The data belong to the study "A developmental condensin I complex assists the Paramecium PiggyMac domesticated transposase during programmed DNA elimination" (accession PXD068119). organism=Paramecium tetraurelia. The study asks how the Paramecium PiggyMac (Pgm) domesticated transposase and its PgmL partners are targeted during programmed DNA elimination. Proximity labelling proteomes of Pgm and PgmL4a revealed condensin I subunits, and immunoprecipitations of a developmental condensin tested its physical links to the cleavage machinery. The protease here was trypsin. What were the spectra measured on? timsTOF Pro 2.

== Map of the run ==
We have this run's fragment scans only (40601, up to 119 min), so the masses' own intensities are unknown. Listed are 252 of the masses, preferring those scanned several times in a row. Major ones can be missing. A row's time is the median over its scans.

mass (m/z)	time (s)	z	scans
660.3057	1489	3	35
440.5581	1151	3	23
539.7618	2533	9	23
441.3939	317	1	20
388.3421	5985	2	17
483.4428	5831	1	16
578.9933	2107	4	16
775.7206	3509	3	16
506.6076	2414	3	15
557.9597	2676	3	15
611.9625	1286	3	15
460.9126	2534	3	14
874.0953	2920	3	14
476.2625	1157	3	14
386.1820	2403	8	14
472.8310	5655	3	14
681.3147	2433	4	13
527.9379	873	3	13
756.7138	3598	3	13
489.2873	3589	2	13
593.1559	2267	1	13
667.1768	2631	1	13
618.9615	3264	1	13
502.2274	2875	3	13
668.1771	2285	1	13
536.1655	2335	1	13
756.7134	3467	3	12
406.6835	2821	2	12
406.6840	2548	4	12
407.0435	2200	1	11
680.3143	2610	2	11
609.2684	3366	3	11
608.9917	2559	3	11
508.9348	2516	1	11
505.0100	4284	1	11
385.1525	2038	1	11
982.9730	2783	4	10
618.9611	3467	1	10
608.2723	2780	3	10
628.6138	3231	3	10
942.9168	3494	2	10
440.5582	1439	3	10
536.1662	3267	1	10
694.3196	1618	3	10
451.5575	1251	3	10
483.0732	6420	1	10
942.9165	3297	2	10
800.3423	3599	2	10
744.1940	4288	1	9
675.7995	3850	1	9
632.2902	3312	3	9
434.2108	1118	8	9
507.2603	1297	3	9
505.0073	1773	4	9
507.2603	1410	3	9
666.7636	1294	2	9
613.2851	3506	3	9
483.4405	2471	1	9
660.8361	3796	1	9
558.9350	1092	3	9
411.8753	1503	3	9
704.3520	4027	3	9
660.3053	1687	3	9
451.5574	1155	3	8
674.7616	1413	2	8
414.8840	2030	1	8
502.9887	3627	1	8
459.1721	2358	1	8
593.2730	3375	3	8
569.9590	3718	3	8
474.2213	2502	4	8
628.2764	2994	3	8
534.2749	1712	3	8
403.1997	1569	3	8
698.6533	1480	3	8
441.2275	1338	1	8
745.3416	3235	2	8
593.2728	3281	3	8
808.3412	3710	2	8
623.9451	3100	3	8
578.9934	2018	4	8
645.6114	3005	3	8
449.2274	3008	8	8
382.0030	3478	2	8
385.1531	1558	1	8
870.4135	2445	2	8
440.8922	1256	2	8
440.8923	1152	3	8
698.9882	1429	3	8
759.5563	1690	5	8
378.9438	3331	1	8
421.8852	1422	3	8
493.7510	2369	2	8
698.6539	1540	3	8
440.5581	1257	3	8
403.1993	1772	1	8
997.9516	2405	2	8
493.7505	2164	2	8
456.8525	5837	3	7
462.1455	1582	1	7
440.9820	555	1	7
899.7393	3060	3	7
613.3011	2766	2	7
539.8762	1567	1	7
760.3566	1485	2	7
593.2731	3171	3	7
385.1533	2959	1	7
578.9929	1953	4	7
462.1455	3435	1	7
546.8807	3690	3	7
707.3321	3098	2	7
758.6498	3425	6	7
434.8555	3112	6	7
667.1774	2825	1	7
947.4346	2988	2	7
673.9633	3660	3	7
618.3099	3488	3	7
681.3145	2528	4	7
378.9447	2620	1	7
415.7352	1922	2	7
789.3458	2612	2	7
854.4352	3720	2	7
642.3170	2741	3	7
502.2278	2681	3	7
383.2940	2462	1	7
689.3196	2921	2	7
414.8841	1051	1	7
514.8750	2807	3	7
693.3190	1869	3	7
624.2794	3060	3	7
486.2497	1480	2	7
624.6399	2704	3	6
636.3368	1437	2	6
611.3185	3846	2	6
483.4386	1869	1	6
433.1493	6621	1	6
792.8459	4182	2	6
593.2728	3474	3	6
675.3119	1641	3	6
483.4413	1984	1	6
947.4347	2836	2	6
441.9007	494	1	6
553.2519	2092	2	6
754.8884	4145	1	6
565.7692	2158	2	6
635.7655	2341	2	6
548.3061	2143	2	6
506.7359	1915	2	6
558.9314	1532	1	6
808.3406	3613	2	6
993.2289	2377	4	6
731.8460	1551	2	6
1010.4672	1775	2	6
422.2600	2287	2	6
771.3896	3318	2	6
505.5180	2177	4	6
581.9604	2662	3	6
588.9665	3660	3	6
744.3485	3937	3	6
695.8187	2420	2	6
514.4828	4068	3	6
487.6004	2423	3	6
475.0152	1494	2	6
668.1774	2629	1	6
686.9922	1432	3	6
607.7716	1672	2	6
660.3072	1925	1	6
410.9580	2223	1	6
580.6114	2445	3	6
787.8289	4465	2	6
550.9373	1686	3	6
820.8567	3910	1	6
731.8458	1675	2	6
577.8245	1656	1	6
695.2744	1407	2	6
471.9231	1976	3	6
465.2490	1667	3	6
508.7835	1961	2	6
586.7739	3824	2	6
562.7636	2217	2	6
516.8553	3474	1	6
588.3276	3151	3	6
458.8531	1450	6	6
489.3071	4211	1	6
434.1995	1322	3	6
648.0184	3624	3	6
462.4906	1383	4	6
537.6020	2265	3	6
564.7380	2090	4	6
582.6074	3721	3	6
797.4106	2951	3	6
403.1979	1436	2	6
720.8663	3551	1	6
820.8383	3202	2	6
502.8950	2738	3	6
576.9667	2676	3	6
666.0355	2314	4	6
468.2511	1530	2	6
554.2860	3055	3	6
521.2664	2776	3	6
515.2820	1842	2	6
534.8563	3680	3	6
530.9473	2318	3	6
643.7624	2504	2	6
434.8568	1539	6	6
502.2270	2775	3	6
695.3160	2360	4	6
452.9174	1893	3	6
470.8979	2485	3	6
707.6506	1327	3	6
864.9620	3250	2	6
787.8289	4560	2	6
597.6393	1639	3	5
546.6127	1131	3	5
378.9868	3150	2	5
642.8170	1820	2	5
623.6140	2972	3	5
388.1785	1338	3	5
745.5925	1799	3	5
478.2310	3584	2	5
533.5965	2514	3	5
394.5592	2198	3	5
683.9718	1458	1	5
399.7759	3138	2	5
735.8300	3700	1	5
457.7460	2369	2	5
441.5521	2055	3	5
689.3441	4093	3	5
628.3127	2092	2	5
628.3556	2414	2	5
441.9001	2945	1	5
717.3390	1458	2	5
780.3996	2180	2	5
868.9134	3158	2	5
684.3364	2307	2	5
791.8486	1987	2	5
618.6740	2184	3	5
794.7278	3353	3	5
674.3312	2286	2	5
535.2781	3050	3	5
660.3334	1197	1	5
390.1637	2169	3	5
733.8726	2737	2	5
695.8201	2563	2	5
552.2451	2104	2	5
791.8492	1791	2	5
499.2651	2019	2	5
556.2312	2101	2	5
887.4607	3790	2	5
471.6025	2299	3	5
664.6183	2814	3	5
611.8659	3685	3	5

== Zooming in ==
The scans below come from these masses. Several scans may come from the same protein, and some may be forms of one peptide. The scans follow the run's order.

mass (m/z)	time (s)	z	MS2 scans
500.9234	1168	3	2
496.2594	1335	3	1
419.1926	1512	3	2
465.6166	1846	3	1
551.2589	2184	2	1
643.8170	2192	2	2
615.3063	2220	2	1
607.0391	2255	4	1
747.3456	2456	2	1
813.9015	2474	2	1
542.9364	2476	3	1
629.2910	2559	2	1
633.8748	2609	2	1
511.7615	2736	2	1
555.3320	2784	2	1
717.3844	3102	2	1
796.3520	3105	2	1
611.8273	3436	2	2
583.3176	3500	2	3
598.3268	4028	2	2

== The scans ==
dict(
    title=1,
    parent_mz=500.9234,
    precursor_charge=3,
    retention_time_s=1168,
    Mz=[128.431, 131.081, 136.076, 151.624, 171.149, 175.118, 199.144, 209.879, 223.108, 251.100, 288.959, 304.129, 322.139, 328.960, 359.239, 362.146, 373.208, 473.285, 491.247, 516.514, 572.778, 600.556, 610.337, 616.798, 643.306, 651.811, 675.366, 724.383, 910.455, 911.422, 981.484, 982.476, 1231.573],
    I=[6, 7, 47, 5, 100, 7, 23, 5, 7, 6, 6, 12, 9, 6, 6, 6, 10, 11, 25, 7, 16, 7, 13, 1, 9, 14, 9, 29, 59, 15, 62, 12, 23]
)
Ranked matches:
  VVASYAGENHNLAR: 99%
Labelled peaks: {"y1+": 175.118, "y3+": 359.239, "y4+": 473.285, "y5+": 610.337, "y6+": 724.383, "y8+": 910.455, "y9+": 981.484, "y9++": 491.247, "y10++": 572.778, "y11+": 1231.573, "y12++": 651.811, "b2+": 199.144, "a2+": 171.149, "internal SY-CO": 223.108, "internal SY": 251.100, "internal ASY-H2O": 304.129, "internal ASY": 322.139, "immonium Y": 136.076}

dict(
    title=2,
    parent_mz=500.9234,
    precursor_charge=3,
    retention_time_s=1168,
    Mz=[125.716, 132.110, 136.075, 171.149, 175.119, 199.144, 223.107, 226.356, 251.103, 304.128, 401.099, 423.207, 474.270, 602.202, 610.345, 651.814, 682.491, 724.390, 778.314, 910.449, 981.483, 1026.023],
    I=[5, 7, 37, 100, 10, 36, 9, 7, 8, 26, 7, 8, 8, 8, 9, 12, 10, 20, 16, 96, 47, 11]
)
The same precursor as scan 1 and at about the same time. Shared peaks include scan 1's b2+, y1+, y5+, y6+, y8+, y9+ and y12++.
Ranked matches:
  VVASYAGENHNLAR: 90%
Labelled peaks: {"y1+": 175.119, "y5+": 610.345, "y6+": 724.390, "y8+": 910.449, "y9+": 981.483, "y12++": 651.814, "b2+": 199.144, "a2+": 171.149, "internal SY-CO": 223.107, "internal SY": 251.103, "immonium Y": 136.075}

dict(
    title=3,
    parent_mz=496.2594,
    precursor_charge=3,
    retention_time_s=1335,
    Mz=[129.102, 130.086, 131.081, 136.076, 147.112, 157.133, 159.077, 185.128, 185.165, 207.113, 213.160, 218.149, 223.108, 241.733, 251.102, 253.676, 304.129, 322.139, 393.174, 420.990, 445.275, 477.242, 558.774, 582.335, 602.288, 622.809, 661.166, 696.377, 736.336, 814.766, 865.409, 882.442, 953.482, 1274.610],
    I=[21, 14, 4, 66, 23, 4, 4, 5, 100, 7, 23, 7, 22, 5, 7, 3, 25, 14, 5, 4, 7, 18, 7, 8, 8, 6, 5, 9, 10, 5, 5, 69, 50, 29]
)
Ranked matches:
  VIASYAGENHNLAK: 99%
Labelled peaks: {"y1+": 147.112, "y2+": 218.149, "y4+": 445.275, "y5+": 582.335, "y6+": 696.377, "y8+": 882.442, "y9+": 953.482, "y9++": 477.242, "y10++": 558.774, "y11++": 602.288, "y12+": 1274.610, "b2+": 213.160, "y1-H2O+": 129.102, "y1-NH3+": 130.086, "y8-NH3+": 865.409, "a2+": 185.165, "internal AS-CO": 131.081, "internal IA-CO": 157.133, "internal AS": 159.077, "internal IA": 185.128, "internal SY-CO": 223.108, "internal SY": 251.102, "internal ASY-H2O": 304.129, "internal ASY": 322.139, "internal ASYA": 393.174, "immonium Y": 136.076}

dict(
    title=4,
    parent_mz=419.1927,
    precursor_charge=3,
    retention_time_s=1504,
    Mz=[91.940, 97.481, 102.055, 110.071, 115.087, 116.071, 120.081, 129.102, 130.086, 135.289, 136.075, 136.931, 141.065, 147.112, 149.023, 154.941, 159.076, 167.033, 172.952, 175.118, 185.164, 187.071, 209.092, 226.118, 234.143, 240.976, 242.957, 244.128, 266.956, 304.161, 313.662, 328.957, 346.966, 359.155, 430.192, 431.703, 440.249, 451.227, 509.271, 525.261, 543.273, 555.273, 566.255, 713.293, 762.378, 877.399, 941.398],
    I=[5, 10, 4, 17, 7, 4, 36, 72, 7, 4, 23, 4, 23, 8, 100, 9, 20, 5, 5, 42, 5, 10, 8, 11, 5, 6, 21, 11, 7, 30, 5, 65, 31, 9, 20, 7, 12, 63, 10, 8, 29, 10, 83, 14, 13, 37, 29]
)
Ranked matches:
  ADKDLM[+15.9949]DFER: 99%
Labelled peaks: {"y1+": 175.118, "y2+": 304.161, "y3+": 451.227, "y3++": 226.118, "y4+": 566.255, "y5+": 713.293, "y7+": 941.398, "b2+": 187.071, "b4+": 430.192, "b5+": 543.273, "y6-CH4SO+": 762.378, "y7-CH4SO+": 877.399, "b5-H2O+": 525.261, "a2+": 159.076, "internal DK": 244.128, "internal DKD": 359.155, "immonium E": 102.055, "immonium F": 120.081}

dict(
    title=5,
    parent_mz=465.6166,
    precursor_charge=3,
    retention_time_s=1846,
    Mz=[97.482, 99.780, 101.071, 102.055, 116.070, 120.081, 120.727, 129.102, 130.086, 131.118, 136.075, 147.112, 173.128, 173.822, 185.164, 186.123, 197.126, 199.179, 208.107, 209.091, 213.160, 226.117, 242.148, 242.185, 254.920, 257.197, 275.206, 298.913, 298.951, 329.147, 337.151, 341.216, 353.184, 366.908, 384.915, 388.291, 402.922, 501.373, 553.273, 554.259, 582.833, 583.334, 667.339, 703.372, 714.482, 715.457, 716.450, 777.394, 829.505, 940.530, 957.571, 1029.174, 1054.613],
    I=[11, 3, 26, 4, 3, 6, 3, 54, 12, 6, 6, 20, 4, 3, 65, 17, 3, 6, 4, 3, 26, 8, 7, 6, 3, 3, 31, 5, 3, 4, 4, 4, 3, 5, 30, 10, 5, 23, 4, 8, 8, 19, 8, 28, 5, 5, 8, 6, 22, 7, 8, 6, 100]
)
Ranked matches:
  VLQPQDNVIIKK: 99%
Labelled peaks: {"y1+": 147.112, "y2+": 275.206, "y3+": 388.291, "y4+": 501.373, "y6+": 714.482, "y7+": 829.505, "y8+": 957.571, "y9+": 1054.613, "b2+": 213.160, "b3+": 341.216, "y1-H2O+": 129.102, "y1-NH3+": 130.086, "y2-H2O+": 257.197, "y8-NH3+": 940.530, "y10-H2O++": 582.833, "y10-NH3++": 583.334, "b7-H2O+": 777.394, "a2+": 185.164, "internal QP": 226.117, "internal LQ": 242.148, "internal IK": 242.185, "internal PQDNVI": 667.339, "immonium Q": 101.071}

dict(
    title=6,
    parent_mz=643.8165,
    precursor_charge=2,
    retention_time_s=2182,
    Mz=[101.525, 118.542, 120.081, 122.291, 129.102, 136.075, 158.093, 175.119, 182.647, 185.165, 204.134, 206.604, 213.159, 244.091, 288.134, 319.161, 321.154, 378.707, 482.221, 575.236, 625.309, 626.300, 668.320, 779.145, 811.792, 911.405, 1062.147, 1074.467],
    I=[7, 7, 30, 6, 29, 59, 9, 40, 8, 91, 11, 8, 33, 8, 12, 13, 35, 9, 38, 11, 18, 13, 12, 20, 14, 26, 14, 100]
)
Ranked matches:
  LVYDQSVYD[+57.0215]K: 75%
Labelled peaks: {"y2+": 319.161, "y3+": 482.221, "y5+": 668.320, "y7+": 911.405, "y8+": 1074.467, "b2+": 213.159, "y1-H2O+": 129.102, "a2+": 185.165, "internal DQ": 244.091, "immonium Y": 136.075}

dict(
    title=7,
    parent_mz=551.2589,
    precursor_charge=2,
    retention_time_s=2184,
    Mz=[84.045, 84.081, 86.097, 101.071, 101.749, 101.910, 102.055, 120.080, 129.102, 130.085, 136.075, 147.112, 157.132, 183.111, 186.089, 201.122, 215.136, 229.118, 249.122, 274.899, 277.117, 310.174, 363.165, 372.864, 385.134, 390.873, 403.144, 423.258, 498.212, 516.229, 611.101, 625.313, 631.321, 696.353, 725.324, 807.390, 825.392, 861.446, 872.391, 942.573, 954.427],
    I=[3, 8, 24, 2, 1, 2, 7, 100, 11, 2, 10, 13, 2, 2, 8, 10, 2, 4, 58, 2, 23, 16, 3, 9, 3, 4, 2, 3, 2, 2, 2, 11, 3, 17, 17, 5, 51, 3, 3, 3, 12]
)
Ranked matches:
  FEEASDLYK: 99%
Labelled peaks: {"y1+": 147.112, "y2+": 310.174, "y3+": 423.258, "y5+": 625.313, "y6+": 696.353, "y7+": 825.392, "y8+": 954.427, "b2+": 277.117, "y1-H2O+": 129.102, "y1-NH3+": 130.085, "y7-H2O+": 807.390, "a2+": 249.122, "internal DL-CO": 201.122, "internal DL": 229.118, "internal EASD": 403.144, "immonium E-H2O": 84.045, "immonium K-NH3": 84.081, "immonium L/I": 86.097, "immonium E": 102.055, "immonium F": 120.080, "immonium Y": 136.075}

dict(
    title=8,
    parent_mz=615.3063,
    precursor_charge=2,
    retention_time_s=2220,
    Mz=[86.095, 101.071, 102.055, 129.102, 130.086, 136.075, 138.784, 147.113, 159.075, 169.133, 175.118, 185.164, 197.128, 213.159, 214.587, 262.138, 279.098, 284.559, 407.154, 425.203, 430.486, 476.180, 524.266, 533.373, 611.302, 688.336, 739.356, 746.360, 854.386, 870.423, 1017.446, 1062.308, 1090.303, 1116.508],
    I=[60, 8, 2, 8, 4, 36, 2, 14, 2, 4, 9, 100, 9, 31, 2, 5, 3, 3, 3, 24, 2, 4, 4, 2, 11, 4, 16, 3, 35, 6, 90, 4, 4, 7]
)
Ranked matches:
  LVYDQSVYDK: 99%
Labelled peaks: {"y1+": 147.113, "y2+": 262.138, "y3+": 425.203, "y4+": 524.266, "y5+": 611.302, "y6+": 739.356, "y7+": 854.386, "y8+": 1017.446, "y9+": 1116.508, "b2+": 213.159, "y1-H2O+": 129.102, "y1-NH3+": 130.086, "b6-H2O+": 688.336, "a2+": 185.164, "internal YD": 279.098, "internal YDQ": 407.154, "immonium L/I": 86.095, "immonium Q": 101.071, "immonium Y": 136.075}

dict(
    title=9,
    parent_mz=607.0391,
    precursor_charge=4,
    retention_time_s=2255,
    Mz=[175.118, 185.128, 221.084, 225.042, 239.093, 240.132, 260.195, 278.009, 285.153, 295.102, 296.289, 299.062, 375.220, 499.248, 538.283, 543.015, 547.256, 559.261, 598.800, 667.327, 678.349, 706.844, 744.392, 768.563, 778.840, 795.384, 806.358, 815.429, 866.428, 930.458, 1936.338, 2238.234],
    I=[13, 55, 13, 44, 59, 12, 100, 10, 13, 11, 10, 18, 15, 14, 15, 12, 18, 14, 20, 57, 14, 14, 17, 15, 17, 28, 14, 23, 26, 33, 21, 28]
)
Ranked matches:
  ALGSNPSDKHIEYM[+15.9949]AQEYDLK: 90%
Labelled peaks: {"y2+": 260.195, "y3+": 375.220, "y4+": 538.283, "y5+": 667.327, "y6+": 795.384, "y7+": 866.428, "b2+": 185.128, "b13++": 706.844, "internal PSDKHI": 678.349}

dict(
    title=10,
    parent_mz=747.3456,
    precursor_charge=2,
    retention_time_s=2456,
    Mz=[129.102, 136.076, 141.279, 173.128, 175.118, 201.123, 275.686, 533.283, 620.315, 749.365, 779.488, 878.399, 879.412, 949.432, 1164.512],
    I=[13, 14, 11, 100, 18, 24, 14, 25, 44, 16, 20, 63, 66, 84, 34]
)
Ranked matches:
  SLENTAEESPFNR: 99%
Labelled peaks: {"y1+": 175.118, "y4+": 533.283, "y5+": 620.315, "y6+": 749.365, "y7+": 878.399, "y8+": 949.432, "y10+": 1164.512, "b2+": 201.123, "a2+": 173.128}

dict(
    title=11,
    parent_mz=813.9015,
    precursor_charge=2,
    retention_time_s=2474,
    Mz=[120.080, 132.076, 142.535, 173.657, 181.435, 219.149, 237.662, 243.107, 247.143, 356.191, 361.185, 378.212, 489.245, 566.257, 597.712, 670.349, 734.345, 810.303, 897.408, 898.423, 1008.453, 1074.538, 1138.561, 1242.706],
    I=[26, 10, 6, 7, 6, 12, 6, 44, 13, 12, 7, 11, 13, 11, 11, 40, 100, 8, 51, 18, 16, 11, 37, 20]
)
Ranked matches:
  FVNQLQYPATGM[+15.9949]NK: 90%
Labelled peaks: {"y5+": 566.257, "y7+": 734.345, "y8+": 897.408, "b2+": 247.143, "b3+": 361.185, "b4+": 489.245, "y7-CH4SO+": 670.349, "a2+": 219.149, "internal NQ": 243.107, "internal NQL": 356.191, "immonium F": 120.080}

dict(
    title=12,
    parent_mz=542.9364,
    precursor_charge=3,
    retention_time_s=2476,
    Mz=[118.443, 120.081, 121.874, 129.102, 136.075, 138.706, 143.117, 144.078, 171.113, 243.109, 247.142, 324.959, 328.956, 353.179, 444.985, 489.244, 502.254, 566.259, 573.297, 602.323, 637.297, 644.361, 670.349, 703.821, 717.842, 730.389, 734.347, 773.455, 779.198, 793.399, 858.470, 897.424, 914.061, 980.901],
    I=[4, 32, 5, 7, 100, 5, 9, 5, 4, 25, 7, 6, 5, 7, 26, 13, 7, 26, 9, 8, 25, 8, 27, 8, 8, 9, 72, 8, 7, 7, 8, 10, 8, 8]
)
The same neutral mass as scan 11, in a different charge state and at about the same time. The peaks in common include scan 11's b2+, b4+, y5+, y7+ and y8+.
Ranked matches:
  FVNQLQYPATGM[+15.9949]NK: 99%
Labelled peaks: {"y5+": 566.259, "y6+": 637.297, "y7+": 734.347, "y8+": 897.424, "b2+": 247.142, "b4+": 489.244, "b5+": 602.323, "b6+": 730.389, "y1-H2O+": 129.102, "y6-CH4SO+": 573.297, "y7-CH4SO+": 670.349, "internal NQ": 243.109, "immonium F": 120.081, "immonium Y": 136.075}

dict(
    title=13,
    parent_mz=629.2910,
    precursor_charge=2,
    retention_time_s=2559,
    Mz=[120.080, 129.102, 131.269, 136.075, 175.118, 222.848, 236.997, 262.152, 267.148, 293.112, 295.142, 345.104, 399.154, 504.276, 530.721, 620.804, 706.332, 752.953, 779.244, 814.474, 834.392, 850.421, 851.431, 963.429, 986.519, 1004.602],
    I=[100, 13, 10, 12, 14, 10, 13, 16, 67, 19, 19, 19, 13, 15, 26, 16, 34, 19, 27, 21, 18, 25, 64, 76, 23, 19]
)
Ranked matches:
  FFEQSDLESR: 99%
Labelled peaks: {"y1+": 175.118, "y2+": 262.152, "y4+": 504.276, "y6+": 706.332, "y7+": 834.392, "y8+": 963.429, "b2+": 295.142, "a2+": 267.148, "immonium F": 120.080}

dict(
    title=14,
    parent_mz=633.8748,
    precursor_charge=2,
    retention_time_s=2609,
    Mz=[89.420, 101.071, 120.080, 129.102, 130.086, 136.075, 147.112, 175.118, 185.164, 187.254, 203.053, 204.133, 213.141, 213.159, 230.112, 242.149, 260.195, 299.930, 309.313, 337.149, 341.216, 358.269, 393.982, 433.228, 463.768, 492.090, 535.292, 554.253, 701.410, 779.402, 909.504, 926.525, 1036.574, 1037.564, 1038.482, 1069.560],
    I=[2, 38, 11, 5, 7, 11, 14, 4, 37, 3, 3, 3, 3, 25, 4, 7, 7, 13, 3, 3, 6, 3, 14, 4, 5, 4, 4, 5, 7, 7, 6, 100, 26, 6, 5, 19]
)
Compared with scan 5, this peptide measures about 128.09 Da lighter. The peaks in common include that scan's b2+, b3+ and y1+. Moved by the same mass: that scan's y3+ to 260.195 (y2+ here), y7+ to 701.410 (y6+ here), y9+ to 926.525 (y8+ here).
Ranked matches:
  VLQPQDNVIIK: 99%
Labelled peaks: {"y1+": 147.112, "y2+": 260.195, "y6+": 701.410, "y8+": 926.525, "y8++": 463.768, "b2+": 213.159, "b3+": 341.216, "y1-H2O+": 129.102, "y1-NH3+": 130.086, "y8-NH3+": 909.504, "y9-H2O+": 1036.574, "y9-NH3+": 1037.564, "a2+": 185.164, "internal LQ": 242.149, "internal PQDNV": 554.253, "immonium Q": 101.071}

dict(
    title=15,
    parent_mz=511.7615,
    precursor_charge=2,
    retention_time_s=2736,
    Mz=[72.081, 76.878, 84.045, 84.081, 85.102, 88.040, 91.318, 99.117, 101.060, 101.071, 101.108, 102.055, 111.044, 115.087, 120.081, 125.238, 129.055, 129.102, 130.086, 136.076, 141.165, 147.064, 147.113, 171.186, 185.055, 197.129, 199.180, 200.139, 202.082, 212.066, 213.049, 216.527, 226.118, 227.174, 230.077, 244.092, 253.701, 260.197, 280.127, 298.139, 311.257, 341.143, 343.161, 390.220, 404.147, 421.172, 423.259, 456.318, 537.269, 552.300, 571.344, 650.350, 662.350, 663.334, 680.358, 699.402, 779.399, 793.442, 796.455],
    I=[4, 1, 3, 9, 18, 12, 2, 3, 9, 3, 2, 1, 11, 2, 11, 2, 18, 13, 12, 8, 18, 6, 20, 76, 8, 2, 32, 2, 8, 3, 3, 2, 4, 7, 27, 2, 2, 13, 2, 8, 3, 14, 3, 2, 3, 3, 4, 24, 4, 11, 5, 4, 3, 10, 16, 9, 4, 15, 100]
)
Ranked matches:
  DNIQEYLK: 99%
Labelled peaks: {"y1+": 147.113, "y2+": 260.197, "y3+": 423.259, "y4+": 552.300, "y5+": 680.358, "y6+": 793.442, "b2+": 230.077, "b3+": 343.161, "y1-H2O+": 129.102, "y1-NH3+": 130.086, "y5-H2O+": 662.350, "y5-NH3+": 663.334, "b2-H2O+": 212.066, "b2-NH3+": 213.049, "a1+": 88.040, "a2+": 202.082, "internal QEY": 421.172, "immonium E-H2O": 84.045, "immonium K-NH3": 84.081, "immonium Q": 101.071, "immonium K": 101.108, "immonium E": 102.055, "immonium Y": 136.076}

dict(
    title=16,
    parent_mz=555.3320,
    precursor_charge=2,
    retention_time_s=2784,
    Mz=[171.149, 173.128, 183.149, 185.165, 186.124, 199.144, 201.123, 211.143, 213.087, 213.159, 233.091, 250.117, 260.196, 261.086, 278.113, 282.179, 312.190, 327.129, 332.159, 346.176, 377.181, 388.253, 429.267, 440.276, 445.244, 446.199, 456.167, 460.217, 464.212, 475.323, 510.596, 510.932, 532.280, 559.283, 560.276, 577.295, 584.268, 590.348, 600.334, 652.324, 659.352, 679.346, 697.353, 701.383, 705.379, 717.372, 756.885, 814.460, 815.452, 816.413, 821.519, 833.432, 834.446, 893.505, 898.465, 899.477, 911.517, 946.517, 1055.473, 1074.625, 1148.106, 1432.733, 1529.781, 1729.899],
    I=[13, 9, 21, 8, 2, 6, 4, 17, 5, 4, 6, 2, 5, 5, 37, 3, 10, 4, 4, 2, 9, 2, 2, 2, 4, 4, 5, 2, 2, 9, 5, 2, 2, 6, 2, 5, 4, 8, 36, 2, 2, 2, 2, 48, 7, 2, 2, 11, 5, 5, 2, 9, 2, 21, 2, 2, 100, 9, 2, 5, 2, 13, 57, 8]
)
Ranked matches:
  VVPLTPDQLK: 99%
Labelled peaks: {"y2+": 260.196, "y3+": 388.253, "y5+": 600.334, "y6+": 701.383, "y7+": 814.460, "y8+": 911.517, "b2+": 199.144, "y8-H2O+": 893.505, "b8-NH3+": 833.432, "b9-NH3+": 946.517, "a2+": 171.149, "internal PL-CO": 183.149, "internal PL": 211.143, "internal PD": 213.087, "internal PLT": 312.190, "internal PLTPDQ": 652.324}
Probably co-isolated: YNVISLPDNEKIQDDSKLK (4+, m/z 555.54): b2+ 278.113, b3+ 377.181, y4+ 475.323, b5+ 577.295, y5+ 590.348, y6+ 705.379, y12+ 1432.733, y13+ 1529.781, y15+ 1729.899

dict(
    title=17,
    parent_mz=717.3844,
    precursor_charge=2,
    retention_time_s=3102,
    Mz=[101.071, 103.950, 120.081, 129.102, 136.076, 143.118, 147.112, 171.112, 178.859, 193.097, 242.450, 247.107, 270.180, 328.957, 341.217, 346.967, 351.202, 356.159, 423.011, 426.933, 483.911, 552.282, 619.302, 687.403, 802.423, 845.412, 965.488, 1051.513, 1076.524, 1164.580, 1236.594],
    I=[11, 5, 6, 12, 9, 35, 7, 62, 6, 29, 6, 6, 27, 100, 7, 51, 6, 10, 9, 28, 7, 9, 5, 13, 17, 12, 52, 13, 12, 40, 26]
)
Ranked matches:
  AVVAQYDADQLIK: 99%
Labelled peaks: {"y1+": 147.112, "y6+": 687.403, "y7+": 802.423, "y8+": 965.488, "y10+": 1164.580, "b2+": 171.112, "b3+": 270.180, "b4+": 341.217, "y1-H2O+": 129.102, "y9-NH3+": 1076.524, "a2+": 143.118, "immonium Q": 101.071, "immonium Y": 136.076}

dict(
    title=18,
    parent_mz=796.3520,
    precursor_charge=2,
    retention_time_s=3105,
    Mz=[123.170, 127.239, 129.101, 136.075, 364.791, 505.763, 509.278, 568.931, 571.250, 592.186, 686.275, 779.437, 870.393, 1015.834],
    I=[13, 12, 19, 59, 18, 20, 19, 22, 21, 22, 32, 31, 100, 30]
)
Ranked matches:
  QSDYDIAIDYC[+57.0215]TK: 90%
Labelled peaks: {"y4+": 571.250, "y5+": 686.275, "y7+": 870.393, "y1-H2O+": 129.101, "b5-NH3+": 592.186, "immonium Y": 136.075}

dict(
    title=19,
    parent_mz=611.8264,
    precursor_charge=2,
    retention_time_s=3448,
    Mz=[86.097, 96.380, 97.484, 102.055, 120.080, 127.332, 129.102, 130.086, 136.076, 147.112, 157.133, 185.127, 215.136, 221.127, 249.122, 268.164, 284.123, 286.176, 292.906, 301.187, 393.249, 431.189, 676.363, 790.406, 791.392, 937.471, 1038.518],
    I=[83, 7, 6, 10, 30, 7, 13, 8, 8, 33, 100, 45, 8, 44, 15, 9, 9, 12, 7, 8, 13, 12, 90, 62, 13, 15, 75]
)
Ranked matches:
  ALTFNPE[+57.0215]FVK: 75%
Labelled peaks: {"y1+": 147.112, "y3+": 393.249, "y5+": 676.363, "y6+": 790.406, "y7+": 937.471, "y8+": 1038.518, "b2+": 185.127, "b3+": 286.176, "y1-H2O+": 129.102, "y1-NH3+": 130.086, "b3-H2O+": 268.164, "a2+": 157.133, "internal LT": 215.136, "internal TF-CO": 221.127, "internal TF": 249.122, "internal PE[+57.0215]": 284.123, "internal PE[+57.0215]F": 431.189, "immonium L/I": 86.097, "immonium F": 120.080}

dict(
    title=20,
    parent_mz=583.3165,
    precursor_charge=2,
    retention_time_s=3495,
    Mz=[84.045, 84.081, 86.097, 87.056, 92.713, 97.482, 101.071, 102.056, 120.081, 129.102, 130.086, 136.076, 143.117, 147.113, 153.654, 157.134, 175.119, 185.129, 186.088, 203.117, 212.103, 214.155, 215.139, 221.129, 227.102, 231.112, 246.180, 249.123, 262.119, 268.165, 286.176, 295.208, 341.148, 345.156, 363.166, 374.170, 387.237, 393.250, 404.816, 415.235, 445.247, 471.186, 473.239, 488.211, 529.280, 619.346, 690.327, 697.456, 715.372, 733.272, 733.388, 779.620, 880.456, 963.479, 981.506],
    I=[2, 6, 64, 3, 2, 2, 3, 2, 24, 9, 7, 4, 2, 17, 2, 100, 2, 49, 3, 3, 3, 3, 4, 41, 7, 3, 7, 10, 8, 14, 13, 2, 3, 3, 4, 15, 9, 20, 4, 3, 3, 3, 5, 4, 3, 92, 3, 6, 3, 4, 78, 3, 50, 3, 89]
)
Ranked matches:
  ALTFNPEFVK: 99%
Labelled peaks: {"y1+": 147.113, "y2+": 246.180, "y3+": 393.250, "y5+": 619.346, "y6+": 733.388, "y7+": 880.456, "y8+": 981.506, "b2+": 185.129, "b3+": 286.176, "y1-H2O+": 129.102, "y1-NH3+": 130.086, "y6-H2O+": 715.372, "b3-H2O+": 268.165, "b4-H2O+": 415.235, "b5-H2O+": 529.280, "a2+": 157.134, "internal NP": 212.103, "internal LT": 215.139, "internal TF-CO": 221.129, "internal PE": 227.102, "internal TF-H2O": 231.112, "internal TF": 249.123, "internal FN": 262.119, "internal NPE": 341.148, "internal TFN-H2O": 345.156, "internal TFN": 363.166, "internal PEF": 374.170, "internal PEFV": 473.239, "internal FNPE": 488.211, "immonium E-H2O": 84.045, "immonium K-NH3": 84.081, "immonium L/I": 86.097, "immonium N": 87.056, "immonium E": 102.056, "immonium F": 120.081}

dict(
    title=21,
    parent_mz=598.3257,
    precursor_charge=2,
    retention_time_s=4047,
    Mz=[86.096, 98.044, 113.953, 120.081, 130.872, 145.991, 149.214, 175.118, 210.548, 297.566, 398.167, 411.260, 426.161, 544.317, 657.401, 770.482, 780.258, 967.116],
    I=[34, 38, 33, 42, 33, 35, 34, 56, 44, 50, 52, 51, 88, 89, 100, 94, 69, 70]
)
Ranked matches:
  [-17.0265]-QGEQLLQQIR: 90%
Labelled peaks: {"y1+": 175.118, "y4+": 544.317, "y5+": 657.401, "y6+": 770.482, "b4+": 426.161, "a4+": 398.167, "immonium L/I": 86.096}

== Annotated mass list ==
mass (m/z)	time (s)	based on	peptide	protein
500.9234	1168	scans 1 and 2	VVASYAGENHNLAR	Succinyl-CoA:3-ketoacid-coenzyme A transferase (A0C3E1)
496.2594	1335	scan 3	VIASYAGENHNLAK	a variant or close relative of Succinyl-CoA:3-ketoacid-coenzyme A transferase (A0C3E1)
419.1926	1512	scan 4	ADKDLM[+15.9949]DFER	HTH psq-type domain-containing protein (A0C7P9)
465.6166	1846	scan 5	VLQPQDNVIIKK	Uncharacterized protein (A0DQQ8)
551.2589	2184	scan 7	FEEASDLYK	Uncharacterized protein (A0DQQ8)
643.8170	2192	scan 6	LVYDQSVYD[+57.0215]K (uncertain)	Succinyl-CoA:3-ketoacid-coenzyme A transferase (A0C3E1), if the peptide is right
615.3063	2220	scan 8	LVYDQSVYDK	Succinyl-CoA:3-ketoacid-coenzyme A transferase (A0C3E1)
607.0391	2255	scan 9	ALGSNPSDKHIEYM[+15.9949]AQEYDLK	HTH psq-type domain-containing protein (A0C7P9)
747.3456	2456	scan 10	SLENTAEESPFNR	RRM domain-containing protein (A0DPL8)
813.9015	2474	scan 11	FVNQLQYPATGM[+15.9949]NK	a variant or close relative of Succinyl-CoA:3-ketoacid-coenzyme A transferase (A0C3E1)
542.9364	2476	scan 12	FVNQLQYPATGM[+15.9949]NK	a variant or close relative of Succinyl-CoA:3-ketoacid-coenzyme A transferase (A0C3E1)
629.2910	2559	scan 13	FFEQSDLESR	Exportin-2 central domain-containing protein (A0E150)
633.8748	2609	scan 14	VLQPQDNVIIK	Uncharacterized protein (A0DQQ8)
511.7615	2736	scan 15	DNIQEYLK	Nucleolar protein 56 (A0CX64)
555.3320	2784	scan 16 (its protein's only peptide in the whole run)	VVPLTPDQLK	Jacalin-type lectin domain-containing protein (A0BVE0) (rests on one peptide)
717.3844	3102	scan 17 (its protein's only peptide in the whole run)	AVVAQYDADQLIK	Prohibitin (A0EIJ1) (rests on one peptide)
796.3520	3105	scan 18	QSDYDIAIDYC[+57.0215]TK	Uncharacterized protein (A0DQQ8)
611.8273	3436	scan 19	ALTFNPE[+57.0215]FVK (uncertain)	Uncharacterized protein (A0DQQ8), if the peptide is right
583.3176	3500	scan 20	ALTFNPEFVK	Uncharacterized protein (A0DQQ8)
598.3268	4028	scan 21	[-17.0265]-QGEQLLQQIR	Exportin-2 central domain-containing protein (A0E150)

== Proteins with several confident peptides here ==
- Scans 1, 2, 3, 8, 11 and 12: 4 peptides of Succinyl-CoA:3-ketoacid-coenzyme A transferase (GSPATT00034787001, A0C3E1) or of its close relatives. Scan 6 may belong here too.
- Scans 4 and 9: 2 peptides of HTH psq-type domain-containing protein (GSPATT00035947001, A0C7P9). These scans cover residues 23-43 and 78-87 of its 212 residues.
- Scans 5, 7, 14, 18 and 20: 5 peptides of Uncharacterized protein (GSPATT00002775001, A0DQQ8). These scans cover residues 55-63, 91-113 and 140-151 of its 211 residues. Scan 19 may belong here too.
- Scans 13 and 21: 2 peptides of Exportin-2 central domain-containing protein (GSPATT00022186001, A0E150). These scans cover residues 28-37 and 357-366 of its 962 residues.